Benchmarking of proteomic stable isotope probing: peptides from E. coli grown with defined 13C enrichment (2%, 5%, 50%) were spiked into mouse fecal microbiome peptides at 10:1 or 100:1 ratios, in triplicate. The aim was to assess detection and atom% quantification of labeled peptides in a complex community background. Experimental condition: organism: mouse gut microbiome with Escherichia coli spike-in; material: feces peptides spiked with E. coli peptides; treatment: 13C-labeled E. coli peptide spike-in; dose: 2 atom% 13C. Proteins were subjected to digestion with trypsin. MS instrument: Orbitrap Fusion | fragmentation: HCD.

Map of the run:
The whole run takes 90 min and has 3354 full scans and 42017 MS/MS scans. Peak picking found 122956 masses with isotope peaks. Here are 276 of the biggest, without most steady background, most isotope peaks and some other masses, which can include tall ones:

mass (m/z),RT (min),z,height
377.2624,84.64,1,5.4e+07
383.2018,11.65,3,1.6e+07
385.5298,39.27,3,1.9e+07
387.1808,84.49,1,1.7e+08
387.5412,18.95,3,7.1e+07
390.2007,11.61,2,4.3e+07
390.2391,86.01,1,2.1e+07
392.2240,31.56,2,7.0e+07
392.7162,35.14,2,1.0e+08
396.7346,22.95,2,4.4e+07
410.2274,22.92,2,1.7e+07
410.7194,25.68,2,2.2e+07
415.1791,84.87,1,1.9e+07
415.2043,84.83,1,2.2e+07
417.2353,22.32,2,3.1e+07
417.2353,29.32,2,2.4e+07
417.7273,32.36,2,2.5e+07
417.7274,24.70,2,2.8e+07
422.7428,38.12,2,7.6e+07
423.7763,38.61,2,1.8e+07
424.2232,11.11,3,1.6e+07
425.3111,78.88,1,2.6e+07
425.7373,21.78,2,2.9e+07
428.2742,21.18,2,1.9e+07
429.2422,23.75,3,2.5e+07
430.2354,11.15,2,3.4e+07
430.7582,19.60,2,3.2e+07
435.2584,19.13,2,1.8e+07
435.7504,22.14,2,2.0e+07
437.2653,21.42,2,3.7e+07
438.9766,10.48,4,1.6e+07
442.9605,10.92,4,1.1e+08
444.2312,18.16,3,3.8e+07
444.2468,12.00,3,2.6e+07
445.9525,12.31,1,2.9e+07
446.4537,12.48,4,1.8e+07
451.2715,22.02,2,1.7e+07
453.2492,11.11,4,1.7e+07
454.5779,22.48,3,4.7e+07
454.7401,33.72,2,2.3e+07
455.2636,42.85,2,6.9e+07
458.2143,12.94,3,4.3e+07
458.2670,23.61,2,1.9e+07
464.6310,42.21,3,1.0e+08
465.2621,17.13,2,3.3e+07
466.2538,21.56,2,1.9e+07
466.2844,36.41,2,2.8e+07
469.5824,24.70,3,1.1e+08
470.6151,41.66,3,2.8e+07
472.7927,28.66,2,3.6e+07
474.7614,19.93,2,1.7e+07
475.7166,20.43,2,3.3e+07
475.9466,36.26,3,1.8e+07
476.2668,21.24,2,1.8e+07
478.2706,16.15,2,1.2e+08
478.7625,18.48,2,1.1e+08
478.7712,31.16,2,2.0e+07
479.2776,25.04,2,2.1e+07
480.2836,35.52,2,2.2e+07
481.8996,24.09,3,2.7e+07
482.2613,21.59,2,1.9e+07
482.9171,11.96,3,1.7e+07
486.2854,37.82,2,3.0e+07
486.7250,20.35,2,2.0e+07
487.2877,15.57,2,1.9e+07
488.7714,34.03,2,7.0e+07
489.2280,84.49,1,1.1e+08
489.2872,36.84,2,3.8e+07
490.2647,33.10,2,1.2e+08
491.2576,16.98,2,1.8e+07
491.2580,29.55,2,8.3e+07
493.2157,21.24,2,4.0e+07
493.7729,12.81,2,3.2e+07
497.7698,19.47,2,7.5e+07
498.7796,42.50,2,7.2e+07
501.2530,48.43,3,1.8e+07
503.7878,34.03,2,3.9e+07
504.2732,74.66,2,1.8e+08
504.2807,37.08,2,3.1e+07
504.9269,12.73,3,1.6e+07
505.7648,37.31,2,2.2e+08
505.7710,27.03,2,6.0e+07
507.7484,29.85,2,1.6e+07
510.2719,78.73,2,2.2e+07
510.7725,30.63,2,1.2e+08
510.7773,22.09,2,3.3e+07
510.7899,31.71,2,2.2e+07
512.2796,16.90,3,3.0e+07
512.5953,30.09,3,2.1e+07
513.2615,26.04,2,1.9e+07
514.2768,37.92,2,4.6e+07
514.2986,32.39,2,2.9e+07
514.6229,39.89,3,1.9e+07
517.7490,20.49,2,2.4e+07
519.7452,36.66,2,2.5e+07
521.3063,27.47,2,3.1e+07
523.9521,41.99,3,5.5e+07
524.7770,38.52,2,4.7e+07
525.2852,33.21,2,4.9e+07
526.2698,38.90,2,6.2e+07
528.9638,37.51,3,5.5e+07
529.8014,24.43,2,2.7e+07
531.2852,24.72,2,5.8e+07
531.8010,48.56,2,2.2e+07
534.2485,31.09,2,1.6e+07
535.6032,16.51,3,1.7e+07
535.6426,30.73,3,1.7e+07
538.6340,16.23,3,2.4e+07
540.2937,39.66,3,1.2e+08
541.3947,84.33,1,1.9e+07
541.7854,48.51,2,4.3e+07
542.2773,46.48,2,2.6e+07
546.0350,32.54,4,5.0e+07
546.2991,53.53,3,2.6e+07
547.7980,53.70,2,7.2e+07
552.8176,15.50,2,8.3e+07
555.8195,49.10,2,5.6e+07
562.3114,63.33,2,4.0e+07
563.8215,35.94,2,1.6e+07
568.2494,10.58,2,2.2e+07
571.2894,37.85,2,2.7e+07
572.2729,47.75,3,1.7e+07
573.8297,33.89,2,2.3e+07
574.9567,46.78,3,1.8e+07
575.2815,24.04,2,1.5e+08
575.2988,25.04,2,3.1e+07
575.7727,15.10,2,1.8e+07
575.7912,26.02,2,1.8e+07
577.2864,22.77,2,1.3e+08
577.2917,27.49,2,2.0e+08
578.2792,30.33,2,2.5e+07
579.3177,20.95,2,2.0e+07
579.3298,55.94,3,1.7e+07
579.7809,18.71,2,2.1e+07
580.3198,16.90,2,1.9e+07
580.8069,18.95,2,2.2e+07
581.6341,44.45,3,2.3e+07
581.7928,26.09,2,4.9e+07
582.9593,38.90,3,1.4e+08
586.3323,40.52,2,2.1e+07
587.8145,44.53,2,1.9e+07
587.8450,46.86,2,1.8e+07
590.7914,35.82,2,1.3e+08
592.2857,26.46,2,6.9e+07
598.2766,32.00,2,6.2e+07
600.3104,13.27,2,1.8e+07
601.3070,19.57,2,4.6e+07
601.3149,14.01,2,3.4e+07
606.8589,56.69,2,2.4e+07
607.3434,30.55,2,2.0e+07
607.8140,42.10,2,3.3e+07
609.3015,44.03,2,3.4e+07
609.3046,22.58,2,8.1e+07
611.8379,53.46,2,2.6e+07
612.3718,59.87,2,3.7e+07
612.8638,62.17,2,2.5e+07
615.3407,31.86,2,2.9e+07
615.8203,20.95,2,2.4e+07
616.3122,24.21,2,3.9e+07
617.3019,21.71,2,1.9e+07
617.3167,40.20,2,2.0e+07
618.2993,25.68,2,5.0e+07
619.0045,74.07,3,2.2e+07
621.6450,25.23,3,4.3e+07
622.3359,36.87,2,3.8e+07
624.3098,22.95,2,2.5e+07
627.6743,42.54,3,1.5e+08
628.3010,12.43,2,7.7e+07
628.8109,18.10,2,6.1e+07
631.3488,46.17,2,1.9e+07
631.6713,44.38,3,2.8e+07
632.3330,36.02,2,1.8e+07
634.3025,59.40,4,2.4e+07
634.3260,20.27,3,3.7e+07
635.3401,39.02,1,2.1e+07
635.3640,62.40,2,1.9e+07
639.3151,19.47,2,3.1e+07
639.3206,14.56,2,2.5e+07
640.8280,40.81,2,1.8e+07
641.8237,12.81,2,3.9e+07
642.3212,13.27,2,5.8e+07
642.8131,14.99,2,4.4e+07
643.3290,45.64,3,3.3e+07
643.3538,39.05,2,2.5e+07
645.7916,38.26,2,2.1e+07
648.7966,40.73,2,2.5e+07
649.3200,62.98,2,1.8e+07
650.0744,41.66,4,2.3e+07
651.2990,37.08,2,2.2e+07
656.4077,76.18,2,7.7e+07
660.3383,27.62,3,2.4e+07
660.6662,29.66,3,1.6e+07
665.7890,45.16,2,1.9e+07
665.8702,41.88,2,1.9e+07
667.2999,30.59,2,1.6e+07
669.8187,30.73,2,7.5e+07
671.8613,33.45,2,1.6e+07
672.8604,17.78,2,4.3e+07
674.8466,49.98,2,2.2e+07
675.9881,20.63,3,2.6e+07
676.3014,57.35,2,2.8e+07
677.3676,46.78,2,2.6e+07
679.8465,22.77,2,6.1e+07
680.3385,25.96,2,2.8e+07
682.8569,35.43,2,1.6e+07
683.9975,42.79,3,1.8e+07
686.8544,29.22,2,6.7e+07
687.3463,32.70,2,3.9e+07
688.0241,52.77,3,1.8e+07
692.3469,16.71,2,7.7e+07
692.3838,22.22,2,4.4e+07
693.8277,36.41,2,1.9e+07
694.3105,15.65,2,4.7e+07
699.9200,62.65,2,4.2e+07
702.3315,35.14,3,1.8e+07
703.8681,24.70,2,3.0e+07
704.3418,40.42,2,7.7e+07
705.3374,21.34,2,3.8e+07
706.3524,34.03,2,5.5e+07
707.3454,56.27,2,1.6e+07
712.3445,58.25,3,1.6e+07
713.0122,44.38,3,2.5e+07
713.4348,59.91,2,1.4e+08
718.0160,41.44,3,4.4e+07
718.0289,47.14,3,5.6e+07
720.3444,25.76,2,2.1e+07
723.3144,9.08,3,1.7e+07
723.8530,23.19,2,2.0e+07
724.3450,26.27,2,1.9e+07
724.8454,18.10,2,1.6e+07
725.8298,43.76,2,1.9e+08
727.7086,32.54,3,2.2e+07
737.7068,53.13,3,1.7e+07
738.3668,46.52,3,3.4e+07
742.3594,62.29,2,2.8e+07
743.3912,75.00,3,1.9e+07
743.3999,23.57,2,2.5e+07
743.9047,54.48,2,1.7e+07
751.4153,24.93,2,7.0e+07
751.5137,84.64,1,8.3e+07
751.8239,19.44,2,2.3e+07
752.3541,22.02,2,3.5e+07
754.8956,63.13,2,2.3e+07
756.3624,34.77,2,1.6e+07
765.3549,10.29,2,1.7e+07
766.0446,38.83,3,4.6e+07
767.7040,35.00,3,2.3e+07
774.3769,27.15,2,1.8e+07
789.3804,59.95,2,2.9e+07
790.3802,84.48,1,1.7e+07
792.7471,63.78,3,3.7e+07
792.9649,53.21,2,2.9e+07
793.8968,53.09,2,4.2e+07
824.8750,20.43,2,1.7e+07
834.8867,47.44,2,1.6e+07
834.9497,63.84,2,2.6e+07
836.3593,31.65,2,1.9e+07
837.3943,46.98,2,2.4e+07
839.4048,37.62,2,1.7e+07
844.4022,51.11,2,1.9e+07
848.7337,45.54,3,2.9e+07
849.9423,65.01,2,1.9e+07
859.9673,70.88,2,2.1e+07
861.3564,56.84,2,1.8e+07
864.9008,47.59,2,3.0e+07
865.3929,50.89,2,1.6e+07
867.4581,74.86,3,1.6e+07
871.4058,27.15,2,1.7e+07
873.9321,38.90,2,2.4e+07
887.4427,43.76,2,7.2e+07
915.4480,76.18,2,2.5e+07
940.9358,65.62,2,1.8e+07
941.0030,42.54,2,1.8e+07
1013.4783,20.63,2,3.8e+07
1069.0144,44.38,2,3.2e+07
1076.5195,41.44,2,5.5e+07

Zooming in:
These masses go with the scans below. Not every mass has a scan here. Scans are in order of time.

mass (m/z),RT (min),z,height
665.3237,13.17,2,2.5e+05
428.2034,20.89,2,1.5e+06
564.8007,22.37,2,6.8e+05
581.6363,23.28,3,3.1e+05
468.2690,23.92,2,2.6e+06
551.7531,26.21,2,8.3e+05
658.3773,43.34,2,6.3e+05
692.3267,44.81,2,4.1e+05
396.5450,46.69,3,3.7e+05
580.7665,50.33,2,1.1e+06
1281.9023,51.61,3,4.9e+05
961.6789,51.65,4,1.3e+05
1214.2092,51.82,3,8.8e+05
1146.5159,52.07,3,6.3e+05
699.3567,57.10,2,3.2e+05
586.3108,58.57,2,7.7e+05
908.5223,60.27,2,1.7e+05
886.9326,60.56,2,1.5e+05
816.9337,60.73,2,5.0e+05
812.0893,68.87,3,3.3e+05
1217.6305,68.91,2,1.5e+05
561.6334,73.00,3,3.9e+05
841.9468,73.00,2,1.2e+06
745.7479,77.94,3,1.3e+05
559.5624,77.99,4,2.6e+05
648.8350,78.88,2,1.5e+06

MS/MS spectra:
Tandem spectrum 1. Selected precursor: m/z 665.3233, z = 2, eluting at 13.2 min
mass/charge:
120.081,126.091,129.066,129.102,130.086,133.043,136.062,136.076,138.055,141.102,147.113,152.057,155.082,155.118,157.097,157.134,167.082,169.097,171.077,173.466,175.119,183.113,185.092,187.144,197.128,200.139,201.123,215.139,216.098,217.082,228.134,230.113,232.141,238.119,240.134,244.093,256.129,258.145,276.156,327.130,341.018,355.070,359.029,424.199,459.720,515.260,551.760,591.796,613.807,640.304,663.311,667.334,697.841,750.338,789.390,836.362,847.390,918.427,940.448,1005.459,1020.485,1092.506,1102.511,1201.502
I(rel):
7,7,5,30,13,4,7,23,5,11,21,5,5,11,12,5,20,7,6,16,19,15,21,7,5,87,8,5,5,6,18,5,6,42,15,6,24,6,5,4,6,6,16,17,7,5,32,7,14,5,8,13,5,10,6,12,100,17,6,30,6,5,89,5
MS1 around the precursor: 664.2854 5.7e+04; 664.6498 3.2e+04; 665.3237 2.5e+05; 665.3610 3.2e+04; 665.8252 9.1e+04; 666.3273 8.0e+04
First choice: NIPSAPSSTNEGR [very high]
Annotation:
141.102: AP-CO internal
157.097: PS-CO internal
167.082: PS-H2O internal
169.097: AP internal
175.119: y1
185.092: PS internal
200.139: a2
216.098: TN internal
228.134: b2
232.141: y2
238.119: PSA-H2O internal
244.093: NE internal
256.129: PSA internal
424.199: y8(2+)
459.720: y9(2+)
551.760: y11(2+)
663.311: y6
667.334: b7
750.338: y7
847.390: y8
918.427: y9
1005.459: y10
1102.511: y11

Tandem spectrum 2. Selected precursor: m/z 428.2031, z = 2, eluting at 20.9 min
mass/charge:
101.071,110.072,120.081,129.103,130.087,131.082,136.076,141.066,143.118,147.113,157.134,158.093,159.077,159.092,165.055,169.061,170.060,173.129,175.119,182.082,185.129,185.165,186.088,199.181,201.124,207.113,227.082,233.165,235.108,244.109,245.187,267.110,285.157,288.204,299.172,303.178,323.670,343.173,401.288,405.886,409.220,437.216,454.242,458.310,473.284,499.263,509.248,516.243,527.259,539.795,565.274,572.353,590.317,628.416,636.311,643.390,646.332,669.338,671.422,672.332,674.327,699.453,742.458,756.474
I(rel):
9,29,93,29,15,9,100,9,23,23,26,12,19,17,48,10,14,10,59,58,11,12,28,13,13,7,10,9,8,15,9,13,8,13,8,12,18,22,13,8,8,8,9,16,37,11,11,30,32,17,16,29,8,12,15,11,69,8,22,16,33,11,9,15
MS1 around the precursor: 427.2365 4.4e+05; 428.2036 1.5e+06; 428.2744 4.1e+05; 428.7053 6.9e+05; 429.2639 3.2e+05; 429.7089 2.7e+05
First choice: ADRPSFY [high]
Annotation:
120.081: imm. F
136.076: imm. Y
159.077: a2
169.061: b2-H2O
182.082: y1
343.173: b3
499.263: a5
509.248: b5-H2O
527.259: b5
646.332: a6
669.338: y5
674.327: b6

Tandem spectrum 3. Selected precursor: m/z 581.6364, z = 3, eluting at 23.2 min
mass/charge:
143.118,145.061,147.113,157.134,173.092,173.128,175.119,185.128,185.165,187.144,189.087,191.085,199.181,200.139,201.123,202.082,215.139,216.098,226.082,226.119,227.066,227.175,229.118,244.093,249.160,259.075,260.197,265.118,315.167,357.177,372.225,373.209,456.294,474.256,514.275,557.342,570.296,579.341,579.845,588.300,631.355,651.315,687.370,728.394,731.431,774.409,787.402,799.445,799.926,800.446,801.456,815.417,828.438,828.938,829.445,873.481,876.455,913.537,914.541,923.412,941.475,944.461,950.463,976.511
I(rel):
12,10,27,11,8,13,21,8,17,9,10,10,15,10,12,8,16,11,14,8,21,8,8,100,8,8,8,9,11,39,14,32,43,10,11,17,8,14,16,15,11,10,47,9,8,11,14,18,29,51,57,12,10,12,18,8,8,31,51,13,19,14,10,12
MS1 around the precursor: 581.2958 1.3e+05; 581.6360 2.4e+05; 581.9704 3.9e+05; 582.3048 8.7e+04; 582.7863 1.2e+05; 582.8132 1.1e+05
First choice: SGGGVRPGFEGGQTPLAR [very high]
Annotation:
145.061: b2
175.119: y1
202.082: b3
456.294: y4
514.275: b6
557.342: y5
799.445: y8
799.926: y16(2+)
815.417: b9
828.438: y17(2+)
828.938: y17(2+) iso1
829.445: y17(2+) iso2
944.461: b10

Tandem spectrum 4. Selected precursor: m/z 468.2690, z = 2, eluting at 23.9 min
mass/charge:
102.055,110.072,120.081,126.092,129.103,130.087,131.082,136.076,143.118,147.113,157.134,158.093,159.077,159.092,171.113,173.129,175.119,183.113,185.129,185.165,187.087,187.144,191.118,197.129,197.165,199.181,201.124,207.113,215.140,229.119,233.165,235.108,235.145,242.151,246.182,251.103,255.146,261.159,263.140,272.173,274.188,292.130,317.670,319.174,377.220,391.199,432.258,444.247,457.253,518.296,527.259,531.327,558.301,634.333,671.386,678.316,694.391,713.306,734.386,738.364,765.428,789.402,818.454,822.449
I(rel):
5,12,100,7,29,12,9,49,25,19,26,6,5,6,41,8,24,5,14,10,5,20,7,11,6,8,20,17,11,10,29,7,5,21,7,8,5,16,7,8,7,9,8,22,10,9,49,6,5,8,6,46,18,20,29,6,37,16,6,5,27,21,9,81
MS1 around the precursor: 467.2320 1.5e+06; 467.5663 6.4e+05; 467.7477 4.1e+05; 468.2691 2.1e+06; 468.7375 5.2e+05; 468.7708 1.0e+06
First choice: IGAYVIGSR [very high]
Annotation:
136.076: imm. Y
143.118: a2
158.093: y1-NH3
171.113: b2
175.119: y1
242.151: b3
292.130: GAY internal
319.174: y3
391.199: GAYV internal
432.258: y4
531.327: y5
694.391: y6
765.428: y7
822.449: y8

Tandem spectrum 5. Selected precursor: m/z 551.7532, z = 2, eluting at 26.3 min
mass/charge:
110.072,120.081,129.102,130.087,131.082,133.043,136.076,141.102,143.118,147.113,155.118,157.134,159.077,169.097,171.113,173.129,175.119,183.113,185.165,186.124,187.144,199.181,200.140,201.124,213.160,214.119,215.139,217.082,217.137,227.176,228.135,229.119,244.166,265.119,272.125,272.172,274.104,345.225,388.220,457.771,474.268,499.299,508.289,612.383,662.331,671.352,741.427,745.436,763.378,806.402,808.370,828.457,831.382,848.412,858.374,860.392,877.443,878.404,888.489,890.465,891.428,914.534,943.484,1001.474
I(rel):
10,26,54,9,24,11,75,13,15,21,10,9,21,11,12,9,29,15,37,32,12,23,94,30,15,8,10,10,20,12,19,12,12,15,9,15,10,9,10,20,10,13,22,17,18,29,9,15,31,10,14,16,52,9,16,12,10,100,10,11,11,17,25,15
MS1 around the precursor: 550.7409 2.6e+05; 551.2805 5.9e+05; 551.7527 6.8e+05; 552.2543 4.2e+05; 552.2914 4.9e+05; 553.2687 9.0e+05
First choice: MLNAYDYGR [high]
Annotation:
136.076: imm. Y
175.119: y1
217.137: a2
858.374: y7

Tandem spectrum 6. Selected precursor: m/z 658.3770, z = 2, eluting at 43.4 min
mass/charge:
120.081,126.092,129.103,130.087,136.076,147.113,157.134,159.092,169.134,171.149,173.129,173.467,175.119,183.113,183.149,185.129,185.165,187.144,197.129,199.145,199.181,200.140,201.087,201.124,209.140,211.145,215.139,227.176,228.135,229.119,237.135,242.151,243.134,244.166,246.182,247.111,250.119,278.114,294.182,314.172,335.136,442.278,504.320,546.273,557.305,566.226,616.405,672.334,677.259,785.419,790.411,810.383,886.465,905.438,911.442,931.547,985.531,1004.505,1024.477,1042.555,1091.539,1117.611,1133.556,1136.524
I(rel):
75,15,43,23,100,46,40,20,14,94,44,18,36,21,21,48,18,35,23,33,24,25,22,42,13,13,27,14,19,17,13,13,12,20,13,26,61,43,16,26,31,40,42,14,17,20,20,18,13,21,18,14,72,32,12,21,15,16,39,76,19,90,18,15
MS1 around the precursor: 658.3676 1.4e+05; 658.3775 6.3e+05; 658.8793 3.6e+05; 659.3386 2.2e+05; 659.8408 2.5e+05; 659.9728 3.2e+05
First choice: VVGEDTVTGLVVK [high]
Annotation:
129.103: y1-H2O
130.087: y1-NH3
147.113: y1
171.149: a2
199.145: b2
246.182: y2
616.405: y6
931.547: y9
1117.611: y11

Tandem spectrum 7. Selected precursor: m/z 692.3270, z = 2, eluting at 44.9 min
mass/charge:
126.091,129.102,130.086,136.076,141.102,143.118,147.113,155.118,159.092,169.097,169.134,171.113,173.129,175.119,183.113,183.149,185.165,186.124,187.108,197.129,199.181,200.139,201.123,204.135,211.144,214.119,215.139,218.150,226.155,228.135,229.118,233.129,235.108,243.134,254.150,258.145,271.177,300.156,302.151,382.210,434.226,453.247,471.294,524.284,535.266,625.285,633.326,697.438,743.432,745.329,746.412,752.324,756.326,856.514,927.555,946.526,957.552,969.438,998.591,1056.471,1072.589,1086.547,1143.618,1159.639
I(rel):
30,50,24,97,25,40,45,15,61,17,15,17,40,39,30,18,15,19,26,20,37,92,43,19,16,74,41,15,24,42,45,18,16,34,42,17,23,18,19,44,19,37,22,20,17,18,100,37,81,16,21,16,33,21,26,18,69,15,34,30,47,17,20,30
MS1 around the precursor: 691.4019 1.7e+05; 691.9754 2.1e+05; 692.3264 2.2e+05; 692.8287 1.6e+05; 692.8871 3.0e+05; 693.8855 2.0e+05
First choice: IDVSNVMAYDEK [very high]
Annotation:
129.102: y1-H2O
130.086: y1-NH3
136.076: imm. Y
147.113: y1
201.123: a2
229.118: b2
258.145: y2-H2O
625.285: y5
756.326: y6
969.438: y8
1056.471: y9

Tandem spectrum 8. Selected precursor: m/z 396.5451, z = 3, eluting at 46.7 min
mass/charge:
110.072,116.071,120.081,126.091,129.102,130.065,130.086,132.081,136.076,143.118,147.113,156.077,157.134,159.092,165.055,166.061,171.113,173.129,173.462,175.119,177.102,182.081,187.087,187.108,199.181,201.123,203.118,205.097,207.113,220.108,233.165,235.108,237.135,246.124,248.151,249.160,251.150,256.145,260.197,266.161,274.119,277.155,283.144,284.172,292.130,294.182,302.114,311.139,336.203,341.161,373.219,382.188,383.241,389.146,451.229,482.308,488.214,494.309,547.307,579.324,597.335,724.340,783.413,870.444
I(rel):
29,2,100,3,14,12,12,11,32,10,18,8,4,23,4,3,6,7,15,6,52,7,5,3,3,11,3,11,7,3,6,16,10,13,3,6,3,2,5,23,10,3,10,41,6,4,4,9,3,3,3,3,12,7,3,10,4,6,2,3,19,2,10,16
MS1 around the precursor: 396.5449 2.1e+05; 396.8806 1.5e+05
First choice: LGFSWDVVHK [very high]
Annotation:
110.072: imm. H
120.081: imm. F
129.102: y1-H2O
130.086: y1-NH3
143.118: a2
147.113: y1
159.092: imm. W
171.113: b2
177.102: GF-CO internal
205.097: GF internal
207.113: FS-CO internal
235.108: FS internal
237.135: VH internal
246.124: SW-CO internal
266.161: y2-H2O
274.119: SW internal
284.172: y2
292.130: GFS internal
302.114: WD internal
336.203: VVH internal
383.241: y3
389.146: SWD internal
451.229: DVVH internal
482.308: y4
488.214: SWDV internal
579.324: y5-H2O
597.335: y5
783.413: y6
870.444: y7

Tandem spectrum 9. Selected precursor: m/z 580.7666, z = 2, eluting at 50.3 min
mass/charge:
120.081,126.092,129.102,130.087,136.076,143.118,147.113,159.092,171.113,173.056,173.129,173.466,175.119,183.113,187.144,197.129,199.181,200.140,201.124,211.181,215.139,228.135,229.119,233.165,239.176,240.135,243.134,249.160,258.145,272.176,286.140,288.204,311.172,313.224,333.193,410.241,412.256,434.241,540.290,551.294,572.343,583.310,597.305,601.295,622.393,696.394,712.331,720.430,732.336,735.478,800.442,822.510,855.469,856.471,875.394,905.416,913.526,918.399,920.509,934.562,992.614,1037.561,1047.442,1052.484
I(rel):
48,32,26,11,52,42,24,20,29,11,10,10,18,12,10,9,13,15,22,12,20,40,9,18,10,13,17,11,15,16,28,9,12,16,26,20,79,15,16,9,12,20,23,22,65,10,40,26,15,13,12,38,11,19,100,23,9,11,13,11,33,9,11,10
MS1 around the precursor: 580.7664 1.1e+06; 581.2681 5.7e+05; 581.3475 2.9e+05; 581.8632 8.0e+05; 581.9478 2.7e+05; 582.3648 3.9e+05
First choice: DGIYDYTWK [very high]
Annotation:
129.102: y1-H2O
130.087: y1-NH3
136.076: imm. Y
147.113: y1
159.092: imm. W
173.056: b2
258.145: a3
286.140: b3
333.193: y2
434.241: y3
597.305: y4
712.331: y5
875.394: y6

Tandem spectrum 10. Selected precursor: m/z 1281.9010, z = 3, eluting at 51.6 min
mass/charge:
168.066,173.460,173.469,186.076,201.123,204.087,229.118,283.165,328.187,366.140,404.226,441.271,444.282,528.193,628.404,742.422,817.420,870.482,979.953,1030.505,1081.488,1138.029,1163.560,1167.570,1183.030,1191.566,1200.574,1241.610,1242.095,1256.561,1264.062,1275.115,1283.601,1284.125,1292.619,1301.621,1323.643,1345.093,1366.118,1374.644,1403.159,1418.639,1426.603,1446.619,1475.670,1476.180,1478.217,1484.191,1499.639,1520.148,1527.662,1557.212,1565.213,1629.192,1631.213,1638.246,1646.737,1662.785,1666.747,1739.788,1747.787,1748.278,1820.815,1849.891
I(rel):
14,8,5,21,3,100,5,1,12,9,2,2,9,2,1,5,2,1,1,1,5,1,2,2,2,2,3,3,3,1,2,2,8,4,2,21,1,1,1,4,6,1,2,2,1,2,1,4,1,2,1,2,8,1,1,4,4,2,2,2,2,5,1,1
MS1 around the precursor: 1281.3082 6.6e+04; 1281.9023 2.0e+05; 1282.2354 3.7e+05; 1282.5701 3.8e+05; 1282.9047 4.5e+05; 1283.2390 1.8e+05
First choice: DLVIPGWN(HexNAc4Hex3Fuc1)SSYHC(cam)QPQITQR [high]
Annotation:
168.066: oxonium HexNAc-2H2O
186.076: oxonium HexNAc-H2O
201.123: a2
204.087: oxonium HexNAc
229.118: b2
328.187: b3
366.140: oxonium HexHexNAc
404.226: y3
441.271: b4
528.193: oxonium Hex2HexNAc
742.422: y6
870.482: y7
979.953: y16(2+)
1030.505: y8
1167.570: y9
1301.621: Y1(2+)
1374.644: Y1+Fuc(2+)
1403.159: Y2(2+)
1476.180: Y2+Fuc(2+)
1484.191: Y3(2+)
1565.213: Y4(2+)

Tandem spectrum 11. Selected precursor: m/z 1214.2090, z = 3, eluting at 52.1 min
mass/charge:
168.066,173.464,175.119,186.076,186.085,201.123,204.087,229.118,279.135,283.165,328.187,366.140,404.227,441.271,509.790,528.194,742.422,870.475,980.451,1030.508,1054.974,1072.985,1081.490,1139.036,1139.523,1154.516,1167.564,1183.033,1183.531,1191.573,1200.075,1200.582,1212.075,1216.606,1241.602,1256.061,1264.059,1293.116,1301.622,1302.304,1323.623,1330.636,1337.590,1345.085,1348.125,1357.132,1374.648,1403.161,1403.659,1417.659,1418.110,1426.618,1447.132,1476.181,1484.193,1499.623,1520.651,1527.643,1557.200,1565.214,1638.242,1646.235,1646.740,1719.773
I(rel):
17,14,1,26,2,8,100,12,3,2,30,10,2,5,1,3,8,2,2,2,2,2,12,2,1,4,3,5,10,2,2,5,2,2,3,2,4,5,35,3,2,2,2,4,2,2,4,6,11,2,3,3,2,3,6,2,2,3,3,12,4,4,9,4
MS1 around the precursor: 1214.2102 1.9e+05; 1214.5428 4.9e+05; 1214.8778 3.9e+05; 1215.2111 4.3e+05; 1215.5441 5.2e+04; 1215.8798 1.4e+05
First choice: DLVIPGWN(HexNAc3Hex3Fuc1)SSYHC(cam)QPQITQR [high]
Annotation:
168.066: oxonium HexNAc-2H2O
175.119: y1
186.076: oxonium HexNAc-H2O
201.123: a2
204.087: oxonium HexNAc
229.118: b2
328.187: b3
366.140: oxonium HexHexNAc
404.227: y3
441.271: b4
528.194: oxonium Hex2HexNAc
742.422: y6
870.475: y7
1030.508: y8
1167.564: y9
1200.075: Y0(2+)
1200.582: Y0(2+) iso1
1301.622: Y1(2+)
1330.636: y10
1374.648: Y1+Fuc(2+)
1403.161: Y2(2+)
1403.659: Y2(2+) iso1
1417.659: y11
1476.181: Y2+Fuc(2+)
1484.193: Y3(2+)
1565.214: Y4(2+)
1646.235: Y5(2+)
1646.740: Y5(2+) iso1

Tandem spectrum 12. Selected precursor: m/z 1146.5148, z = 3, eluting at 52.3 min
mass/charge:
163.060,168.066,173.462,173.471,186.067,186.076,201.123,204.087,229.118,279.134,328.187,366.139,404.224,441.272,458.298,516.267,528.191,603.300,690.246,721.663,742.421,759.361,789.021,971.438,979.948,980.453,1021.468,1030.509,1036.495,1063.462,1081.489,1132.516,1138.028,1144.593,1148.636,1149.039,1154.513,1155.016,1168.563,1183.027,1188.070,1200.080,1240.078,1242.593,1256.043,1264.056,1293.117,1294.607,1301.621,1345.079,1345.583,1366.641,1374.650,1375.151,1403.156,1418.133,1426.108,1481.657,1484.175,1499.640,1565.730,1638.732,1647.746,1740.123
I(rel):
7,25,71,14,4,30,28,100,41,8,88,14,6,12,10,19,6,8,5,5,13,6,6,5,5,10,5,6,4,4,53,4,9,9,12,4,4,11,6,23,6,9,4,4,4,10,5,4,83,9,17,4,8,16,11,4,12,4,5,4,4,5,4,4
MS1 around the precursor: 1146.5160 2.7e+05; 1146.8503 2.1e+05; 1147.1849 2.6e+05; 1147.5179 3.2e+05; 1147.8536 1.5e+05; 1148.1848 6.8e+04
First choice: DLVIPGWN(HexNAc2Hex3Fuc1)SSYHC(cam)QPQITQR [high]
Annotation:
168.066: oxonium HexNAc-2H2O
186.076: oxonium HexNAc-H2O
201.123: a2
204.087: oxonium HexNAc
229.118: b2
328.187: b3
366.139: oxonium HexHexNAc
404.224: y3
441.272: b4
528.191: oxonium Hex2HexNAc
742.421: y6
971.438: y16-NH3(2+)
979.948: y16(2+)
980.453: y16(2+) iso1
1030.509: y8
1036.495: y17(2+)
1200.080: Y0(2+)
1301.621: Y1(2+)
1374.650: Y1+Fuc(2+)
1375.151: Y1+Fuc(2+) iso1
1403.156: Y2(2+)
1484.175: Y3(2+)

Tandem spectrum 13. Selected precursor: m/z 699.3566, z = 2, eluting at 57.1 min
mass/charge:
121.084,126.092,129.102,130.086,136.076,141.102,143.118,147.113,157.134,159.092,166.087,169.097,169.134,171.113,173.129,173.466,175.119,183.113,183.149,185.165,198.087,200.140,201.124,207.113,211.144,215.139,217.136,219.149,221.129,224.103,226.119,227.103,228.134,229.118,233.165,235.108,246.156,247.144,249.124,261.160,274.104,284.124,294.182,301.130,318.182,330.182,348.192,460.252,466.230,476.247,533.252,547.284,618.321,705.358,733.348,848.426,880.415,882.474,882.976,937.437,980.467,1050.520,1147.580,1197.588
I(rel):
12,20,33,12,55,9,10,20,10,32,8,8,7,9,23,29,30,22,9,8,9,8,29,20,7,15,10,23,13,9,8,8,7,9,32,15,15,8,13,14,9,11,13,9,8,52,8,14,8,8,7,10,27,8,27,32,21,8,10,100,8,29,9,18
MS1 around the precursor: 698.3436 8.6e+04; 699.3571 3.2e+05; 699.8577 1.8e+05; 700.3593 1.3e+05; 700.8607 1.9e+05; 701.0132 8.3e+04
First choice: VTFLGFDAATEAR [very high]
Annotation:
173.129: a2
175.119: y1
183.113: b2-H2O
201.124: b2
246.156: y2
318.182: FLG internal
330.182: b3-H2O
348.192: b3
476.247: y4
547.284: y5
618.321: y6
733.348: y7
880.415: y8
937.437: y9
1050.520: y10
1197.588: y11

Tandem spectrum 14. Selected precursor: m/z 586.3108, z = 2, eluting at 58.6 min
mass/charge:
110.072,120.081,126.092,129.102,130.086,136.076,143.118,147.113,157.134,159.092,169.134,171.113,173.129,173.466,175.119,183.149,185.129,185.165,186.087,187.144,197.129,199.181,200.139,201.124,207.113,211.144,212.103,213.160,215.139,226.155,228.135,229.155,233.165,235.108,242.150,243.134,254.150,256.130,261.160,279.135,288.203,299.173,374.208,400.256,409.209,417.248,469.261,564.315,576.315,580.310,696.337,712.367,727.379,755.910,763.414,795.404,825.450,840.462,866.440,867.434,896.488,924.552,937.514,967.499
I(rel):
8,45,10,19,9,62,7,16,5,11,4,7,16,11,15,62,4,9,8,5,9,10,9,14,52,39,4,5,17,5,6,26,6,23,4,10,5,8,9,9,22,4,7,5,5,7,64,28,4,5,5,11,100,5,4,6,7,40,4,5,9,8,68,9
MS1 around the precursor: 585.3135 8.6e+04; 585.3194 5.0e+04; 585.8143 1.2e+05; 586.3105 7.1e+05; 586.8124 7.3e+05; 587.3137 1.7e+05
First choice: YAPIYFELR [very high]
Annotation:
120.081: imm. F
136.076: imm. Y
175.119: y1
183.149: PI-CO internal
207.113: a2
211.144: PI internal
215.139: EL-CO internal
235.108: b2
243.134: EL internal
288.203: y2
374.208: PIY internal
417.248: y3
469.261: y7(2+)
564.315: y4
727.379: y5
840.462: y6
937.514: y7

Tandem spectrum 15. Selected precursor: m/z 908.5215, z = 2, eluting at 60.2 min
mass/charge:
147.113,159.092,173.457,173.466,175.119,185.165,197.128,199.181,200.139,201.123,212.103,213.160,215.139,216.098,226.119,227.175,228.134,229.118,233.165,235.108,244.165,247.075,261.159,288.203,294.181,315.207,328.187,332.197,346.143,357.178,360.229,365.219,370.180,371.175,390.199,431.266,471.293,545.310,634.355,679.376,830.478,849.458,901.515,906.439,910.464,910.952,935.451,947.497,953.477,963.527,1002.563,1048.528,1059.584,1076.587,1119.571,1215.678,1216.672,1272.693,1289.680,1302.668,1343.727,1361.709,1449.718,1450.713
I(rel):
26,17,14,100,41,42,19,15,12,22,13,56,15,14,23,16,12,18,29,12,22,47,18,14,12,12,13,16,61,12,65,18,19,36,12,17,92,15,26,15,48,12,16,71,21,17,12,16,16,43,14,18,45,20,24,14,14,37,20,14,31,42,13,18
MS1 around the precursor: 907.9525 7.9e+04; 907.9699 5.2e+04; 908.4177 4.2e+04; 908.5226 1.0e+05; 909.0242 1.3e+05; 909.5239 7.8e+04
First choice: ILFVAGGVGTAPVYPQVK [very high]
Annotation:
147.113: y1
199.181: a2
227.175: b2
228.134: VAG internal
360.229: LFV internal
431.266: LFVA internal
471.293: y4
634.355: y5
830.478: y7
901.515: y8
1002.563: y9
1059.584: y10
1215.678: y12
1216.672: y12 iso1
1272.693: y13
1343.727: y14

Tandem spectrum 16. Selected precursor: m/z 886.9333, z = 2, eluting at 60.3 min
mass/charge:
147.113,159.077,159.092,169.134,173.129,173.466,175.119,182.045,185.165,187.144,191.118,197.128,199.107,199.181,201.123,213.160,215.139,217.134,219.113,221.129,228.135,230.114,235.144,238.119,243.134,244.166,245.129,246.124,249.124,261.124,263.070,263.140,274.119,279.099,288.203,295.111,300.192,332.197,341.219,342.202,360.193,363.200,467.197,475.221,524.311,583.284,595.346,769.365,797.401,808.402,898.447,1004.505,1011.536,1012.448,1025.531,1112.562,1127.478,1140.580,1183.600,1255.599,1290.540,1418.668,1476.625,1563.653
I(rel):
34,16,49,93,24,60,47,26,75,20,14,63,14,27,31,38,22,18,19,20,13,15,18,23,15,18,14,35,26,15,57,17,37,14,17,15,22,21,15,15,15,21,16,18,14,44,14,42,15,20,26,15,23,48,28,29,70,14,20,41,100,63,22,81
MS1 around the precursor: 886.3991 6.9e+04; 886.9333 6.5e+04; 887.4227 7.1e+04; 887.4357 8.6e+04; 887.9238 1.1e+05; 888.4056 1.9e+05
First choice: GTPVYDELTSDAYTLK [very high]
Annotation:
147.113: y1
159.077: b2
228.135: a3
238.119: b3-H2O
524.311: y4
595.346: y5
797.401: y7
898.447: y8
1011.536: y9
1140.580: y10
1255.599: y11
1418.668: y12

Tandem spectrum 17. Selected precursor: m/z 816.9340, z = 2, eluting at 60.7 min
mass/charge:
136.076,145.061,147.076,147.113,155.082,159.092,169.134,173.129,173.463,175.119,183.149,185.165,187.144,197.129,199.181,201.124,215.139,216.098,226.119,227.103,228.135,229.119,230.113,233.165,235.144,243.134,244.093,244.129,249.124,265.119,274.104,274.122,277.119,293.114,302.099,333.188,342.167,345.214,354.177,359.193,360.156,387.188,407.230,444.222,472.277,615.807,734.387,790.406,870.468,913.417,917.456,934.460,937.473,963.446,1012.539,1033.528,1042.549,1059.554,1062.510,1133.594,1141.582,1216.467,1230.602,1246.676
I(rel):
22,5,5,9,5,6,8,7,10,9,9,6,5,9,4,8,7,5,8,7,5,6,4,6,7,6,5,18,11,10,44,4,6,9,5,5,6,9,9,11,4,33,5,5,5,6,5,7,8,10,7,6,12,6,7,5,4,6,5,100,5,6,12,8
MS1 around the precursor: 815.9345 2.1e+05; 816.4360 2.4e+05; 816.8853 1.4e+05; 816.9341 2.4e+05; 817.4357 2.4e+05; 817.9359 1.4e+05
First choice: SGEIIPVFSGAAIESR [high]
Annotation:
145.061: b2
175.119: y1
216.098: SGA internal
274.104: b3
359.193: a4
387.188: b4
790.406: y8
937.473: y9
1133.594: y11
1246.676: y12

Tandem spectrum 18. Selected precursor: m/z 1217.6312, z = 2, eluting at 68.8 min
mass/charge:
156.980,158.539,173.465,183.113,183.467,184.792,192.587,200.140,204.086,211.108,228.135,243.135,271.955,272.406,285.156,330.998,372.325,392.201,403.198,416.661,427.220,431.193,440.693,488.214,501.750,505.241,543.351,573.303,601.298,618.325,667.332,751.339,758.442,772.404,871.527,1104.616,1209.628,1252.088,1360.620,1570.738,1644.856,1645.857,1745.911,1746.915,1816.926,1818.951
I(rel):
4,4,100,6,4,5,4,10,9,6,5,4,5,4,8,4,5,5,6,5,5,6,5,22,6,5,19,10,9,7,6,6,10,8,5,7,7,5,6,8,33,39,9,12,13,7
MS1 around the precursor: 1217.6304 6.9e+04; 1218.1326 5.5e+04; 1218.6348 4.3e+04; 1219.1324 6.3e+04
First choice: QVGYGIATPSIEDMTLSQPTVVK [high]
Annotation:
200.140: a2
211.108: b2-NH3
228.135: b2
285.156: b3
427.220: PSIE internal
431.193: b4-NH3
488.214: b5-NH3
505.241: b5
543.351: y5
601.298: b6-NH3
618.325: b6
758.442: y7
772.404: b8-H2O
871.527: y8
1644.856: y15
1645.857: y15 iso1
1745.911: y16
1746.915: y16 iso1
1816.926: y17

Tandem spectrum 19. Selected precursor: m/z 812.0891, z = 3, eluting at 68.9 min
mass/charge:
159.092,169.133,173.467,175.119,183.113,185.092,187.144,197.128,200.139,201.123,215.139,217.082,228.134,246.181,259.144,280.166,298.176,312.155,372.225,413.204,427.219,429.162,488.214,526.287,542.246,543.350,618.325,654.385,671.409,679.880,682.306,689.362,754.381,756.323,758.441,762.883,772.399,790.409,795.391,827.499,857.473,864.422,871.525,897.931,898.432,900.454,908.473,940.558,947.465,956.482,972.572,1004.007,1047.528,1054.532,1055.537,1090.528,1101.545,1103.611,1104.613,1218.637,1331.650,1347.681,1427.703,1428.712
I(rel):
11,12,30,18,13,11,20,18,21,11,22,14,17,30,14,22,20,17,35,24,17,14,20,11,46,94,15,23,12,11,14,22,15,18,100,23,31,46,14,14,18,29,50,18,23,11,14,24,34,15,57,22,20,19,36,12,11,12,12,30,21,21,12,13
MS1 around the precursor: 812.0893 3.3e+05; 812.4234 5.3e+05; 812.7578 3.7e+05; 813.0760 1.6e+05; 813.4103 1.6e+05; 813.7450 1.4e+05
Same neutral mass as scan 18, in a different charge state and at about the same time. Shared peaks include scan 18's b2, b6, y5, y7 and y8.
First choice: QVGYGIATPSIEDMTLSQPTVVK [very high]
Annotation:
183.113: SI-H2O internal
185.092: PS internal
200.139: a2
201.123: SI internal
215.139: y4-NH3(2+)
228.134: b2
246.181: y2
280.166: PSI-H2O internal
298.176: PSI internal
427.219: PSIE internal
488.214: b5-NH3
542.246: PSIED internal
543.350: y5
618.325: b6
654.385: y6-NH3
671.409: y6
689.362: b7
758.441: y7
772.399: b8-H2O
790.409: b8
871.525: y8
900.454: y17-NH3(2+)
956.482: b10-H2O
972.572: y9
1103.611: y10
1104.613: y10 iso1
1218.637: y11
1331.650: b13
1347.681: y12
Apparently also in the isolation window: VPSDGLFLIGEYEGK (2+, m/z 812.42): b2 197.128, y6 682.306, y7 795.391, y8 908.473, y9 1055.537, y13 1427.703

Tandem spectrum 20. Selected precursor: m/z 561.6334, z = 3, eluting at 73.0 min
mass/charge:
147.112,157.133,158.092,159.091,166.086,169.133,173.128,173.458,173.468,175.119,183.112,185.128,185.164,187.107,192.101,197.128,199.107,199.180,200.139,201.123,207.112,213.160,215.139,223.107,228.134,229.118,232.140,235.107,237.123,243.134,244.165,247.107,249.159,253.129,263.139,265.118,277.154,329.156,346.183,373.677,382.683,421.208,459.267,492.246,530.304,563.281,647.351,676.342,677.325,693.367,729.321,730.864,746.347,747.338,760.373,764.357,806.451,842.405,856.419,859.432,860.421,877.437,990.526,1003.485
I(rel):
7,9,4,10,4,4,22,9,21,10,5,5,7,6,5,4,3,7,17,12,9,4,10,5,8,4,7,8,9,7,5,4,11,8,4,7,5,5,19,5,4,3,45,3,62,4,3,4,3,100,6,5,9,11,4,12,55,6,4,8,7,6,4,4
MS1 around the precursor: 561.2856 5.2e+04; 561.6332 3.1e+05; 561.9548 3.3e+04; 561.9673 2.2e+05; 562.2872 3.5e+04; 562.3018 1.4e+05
First choice: YTLNANSIIYALNGR [very high]
Annotation:
157.133: AL-CO internal
158.092: y1-NH3
173.128: SI-CO internal
175.119: y1
183.112: SI-H2O internal
185.128: AL internal
197.128: TL-H2O internal
200.139: LN-CO internal
201.123: SI internal
207.112: YA-CO internal
215.139: TL internal
228.134: LN internal
232.140: y2
235.107: YA internal
237.123: a2
247.107: b2-H2O
249.159: IY-CO internal
265.118: b2
277.154: IY internal
329.156: y3-NH3
346.183: y3
459.267: y4
492.246: b4
530.304: y5
563.281: b5
676.342: y6-NH3
677.325: b6
693.367: y6
746.347: b7-H2O
764.357: b7
806.451: y7
859.432: b8-H2O
860.421: b8-NH3
877.437: b8
990.526: b9

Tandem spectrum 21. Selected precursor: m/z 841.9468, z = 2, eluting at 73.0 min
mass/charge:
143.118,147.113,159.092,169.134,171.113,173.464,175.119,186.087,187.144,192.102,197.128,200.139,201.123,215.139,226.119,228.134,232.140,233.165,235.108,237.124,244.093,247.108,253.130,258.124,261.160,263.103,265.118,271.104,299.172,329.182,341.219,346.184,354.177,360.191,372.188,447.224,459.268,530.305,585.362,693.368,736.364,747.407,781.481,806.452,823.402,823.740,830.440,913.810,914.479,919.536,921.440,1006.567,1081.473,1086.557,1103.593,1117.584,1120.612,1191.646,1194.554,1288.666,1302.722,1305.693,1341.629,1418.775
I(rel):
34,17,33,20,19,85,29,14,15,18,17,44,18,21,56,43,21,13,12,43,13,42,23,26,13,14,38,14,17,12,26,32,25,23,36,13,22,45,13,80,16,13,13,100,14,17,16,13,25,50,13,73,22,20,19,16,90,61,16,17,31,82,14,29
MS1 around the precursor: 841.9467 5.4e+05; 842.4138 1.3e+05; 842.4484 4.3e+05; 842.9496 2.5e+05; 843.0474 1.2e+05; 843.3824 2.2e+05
The same neutral mass as scan 20, in a different charge state and at about the same time. The peaks in common include that scan's b2, y1, y2, y3, y4, y5, y6 and y7.
First choice: YTLNANSIIYALNGR [very high]
Annotation:
175.119: y1
186.087: NA internal
187.144: TL-CO internal
197.128: TL-H2O internal
200.139: LN-CO internal
201.123: SI internal
215.139: TL internal
228.134: LN internal
232.140: y2
235.108: YA internal
237.124: a2
247.108: b2-H2O
265.118: b2
299.172: LNA internal
329.182: TLN internal
346.184: y3
360.191: b3-H2O
459.268: y4
530.305: y5
693.368: y6
806.452: y7
919.536: y8
1006.567: y9
1103.593: y10-NH3
1120.612: y10
1191.646: y11
1288.666: y12-NH3
1305.693: y12
1418.775: y13

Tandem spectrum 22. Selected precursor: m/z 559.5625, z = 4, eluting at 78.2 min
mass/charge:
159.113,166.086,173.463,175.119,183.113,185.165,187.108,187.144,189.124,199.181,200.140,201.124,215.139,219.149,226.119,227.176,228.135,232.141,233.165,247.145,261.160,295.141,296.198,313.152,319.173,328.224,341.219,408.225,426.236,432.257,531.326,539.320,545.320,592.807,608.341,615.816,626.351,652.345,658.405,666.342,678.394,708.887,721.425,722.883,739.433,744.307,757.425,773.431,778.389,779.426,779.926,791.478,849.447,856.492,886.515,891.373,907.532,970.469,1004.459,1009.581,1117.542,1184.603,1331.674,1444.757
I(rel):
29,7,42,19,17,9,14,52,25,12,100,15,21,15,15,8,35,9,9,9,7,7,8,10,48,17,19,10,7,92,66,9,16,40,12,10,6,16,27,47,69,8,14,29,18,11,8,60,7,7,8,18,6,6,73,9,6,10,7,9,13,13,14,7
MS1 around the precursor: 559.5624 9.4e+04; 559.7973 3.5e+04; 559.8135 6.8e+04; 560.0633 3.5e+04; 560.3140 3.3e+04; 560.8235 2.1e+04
First choice: TILLPHHADADFLLFVLSGR [very high]
Annotation:
175.119: y1
183.113: LS-H2O internal
187.144: a2
199.181: IL-CO internal
201.124: LS internal
215.139: b2
219.149: FV-CO internal
227.176: IL internal
232.141: y2
233.165: FL-CO internal
247.145: FV internal
261.160: FL internal
319.173: y3
328.224: b3
432.257: y4
531.326: y5
592.807: b11(2+)
666.342: b12(2+)
678.394: y6
722.883: b13(2+)
779.426: b14(2+)
779.926: b14(2+) iso1
791.478: y7
849.447: y15(2+)
1184.603: b11
1331.674: b12
1444.757: b13

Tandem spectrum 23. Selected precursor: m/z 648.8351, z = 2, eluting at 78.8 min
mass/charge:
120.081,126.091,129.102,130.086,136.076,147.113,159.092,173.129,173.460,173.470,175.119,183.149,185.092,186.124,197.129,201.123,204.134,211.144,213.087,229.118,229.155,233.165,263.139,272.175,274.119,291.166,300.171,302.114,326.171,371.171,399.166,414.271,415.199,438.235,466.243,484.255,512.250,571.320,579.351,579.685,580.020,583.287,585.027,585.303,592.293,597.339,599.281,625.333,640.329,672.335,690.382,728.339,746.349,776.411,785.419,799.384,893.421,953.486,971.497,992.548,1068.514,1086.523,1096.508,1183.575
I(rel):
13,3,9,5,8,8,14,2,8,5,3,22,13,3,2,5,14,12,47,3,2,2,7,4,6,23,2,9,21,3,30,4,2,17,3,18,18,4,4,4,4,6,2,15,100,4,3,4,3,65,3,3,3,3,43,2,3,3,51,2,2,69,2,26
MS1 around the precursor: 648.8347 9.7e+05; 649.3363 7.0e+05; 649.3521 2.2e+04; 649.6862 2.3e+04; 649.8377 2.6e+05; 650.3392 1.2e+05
First choice: LPDWLSFFSGK [very high]
Annotation:
120.081: imm. F
129.102: y1-H2O
130.086: y1-NH3
147.113: y1
159.092: imm. W
173.129: LS-CO internal
183.149: a2
185.092: PD-CO internal
186.124: y2-H2O
201.123: LS internal
204.134: y2
211.144: b2
213.087: PD internal
272.175: WL-CO internal
274.119: DW-CO internal
291.166: y3
300.171: WL internal
302.114: DW internal
326.171: b3
399.166: PDW internal
415.199: DWL internal
438.235: y4
484.255: a4
512.250: b4
583.287: y10-H2O(2+)
585.303: y5
592.293: y10(2+)
597.339: a5
599.281: PDWLS internal
625.333: b5
672.335: y6
746.349: PDWLSF internal
785.419: y7
953.486: y8-H2O
971.497: y8
1068.514: y9-H2O
1086.523: y9
1183.575: y10

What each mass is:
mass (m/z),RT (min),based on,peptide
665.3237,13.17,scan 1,NIPSAPSSTNEGR
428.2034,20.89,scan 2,ADRPSFY
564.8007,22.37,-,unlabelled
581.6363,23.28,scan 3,SGGGVRPGFEGGQTPLAR
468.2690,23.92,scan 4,IGAYVIGSR
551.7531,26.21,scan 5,MLNAYDYGR
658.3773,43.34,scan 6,VVGEDTVTGLVVK
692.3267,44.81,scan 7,IDVSNVMAYDEK
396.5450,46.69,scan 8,LGFSWDVVHK
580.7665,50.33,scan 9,DGIYDYTWK
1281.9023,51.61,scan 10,DLVIPGWN(HexNAc4Hex3Fuc1)SSYHC(cam)QPQITQR
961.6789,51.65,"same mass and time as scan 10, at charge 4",DLVIPGWN(HexNAc4Hex3Fuc1)SSYHC(cam)QPQITQR
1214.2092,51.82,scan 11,DLVIPGWN(HexNAc3Hex3Fuc1)SSYHC(cam)QPQITQR
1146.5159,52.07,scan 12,DLVIPGWN(HexNAc2Hex3Fuc1)SSYHC(cam)QPQITQR
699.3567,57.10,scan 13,VTFLGFDAATEAR
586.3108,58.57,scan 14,YAPIYFELR
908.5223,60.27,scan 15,ILFVAGGVGTAPVYPQVK
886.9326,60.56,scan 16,GTPVYDELTSDAYTLK
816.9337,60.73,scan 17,SGEIIPVFSGAAIESR
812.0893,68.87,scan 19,QVGYGIATPSIEDMTLSQPTVVK
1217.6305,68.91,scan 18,QVGYGIATPSIEDMTLSQPTVVK
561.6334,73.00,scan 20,YTLNANSIIYALNGR
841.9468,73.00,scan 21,YTLNANSIIYALNGR
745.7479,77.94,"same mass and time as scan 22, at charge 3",TILLPHHADADFLLFVLSGR
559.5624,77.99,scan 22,TILLPHHADADFLLFVLSGR
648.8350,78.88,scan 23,LPDWLSFFSGK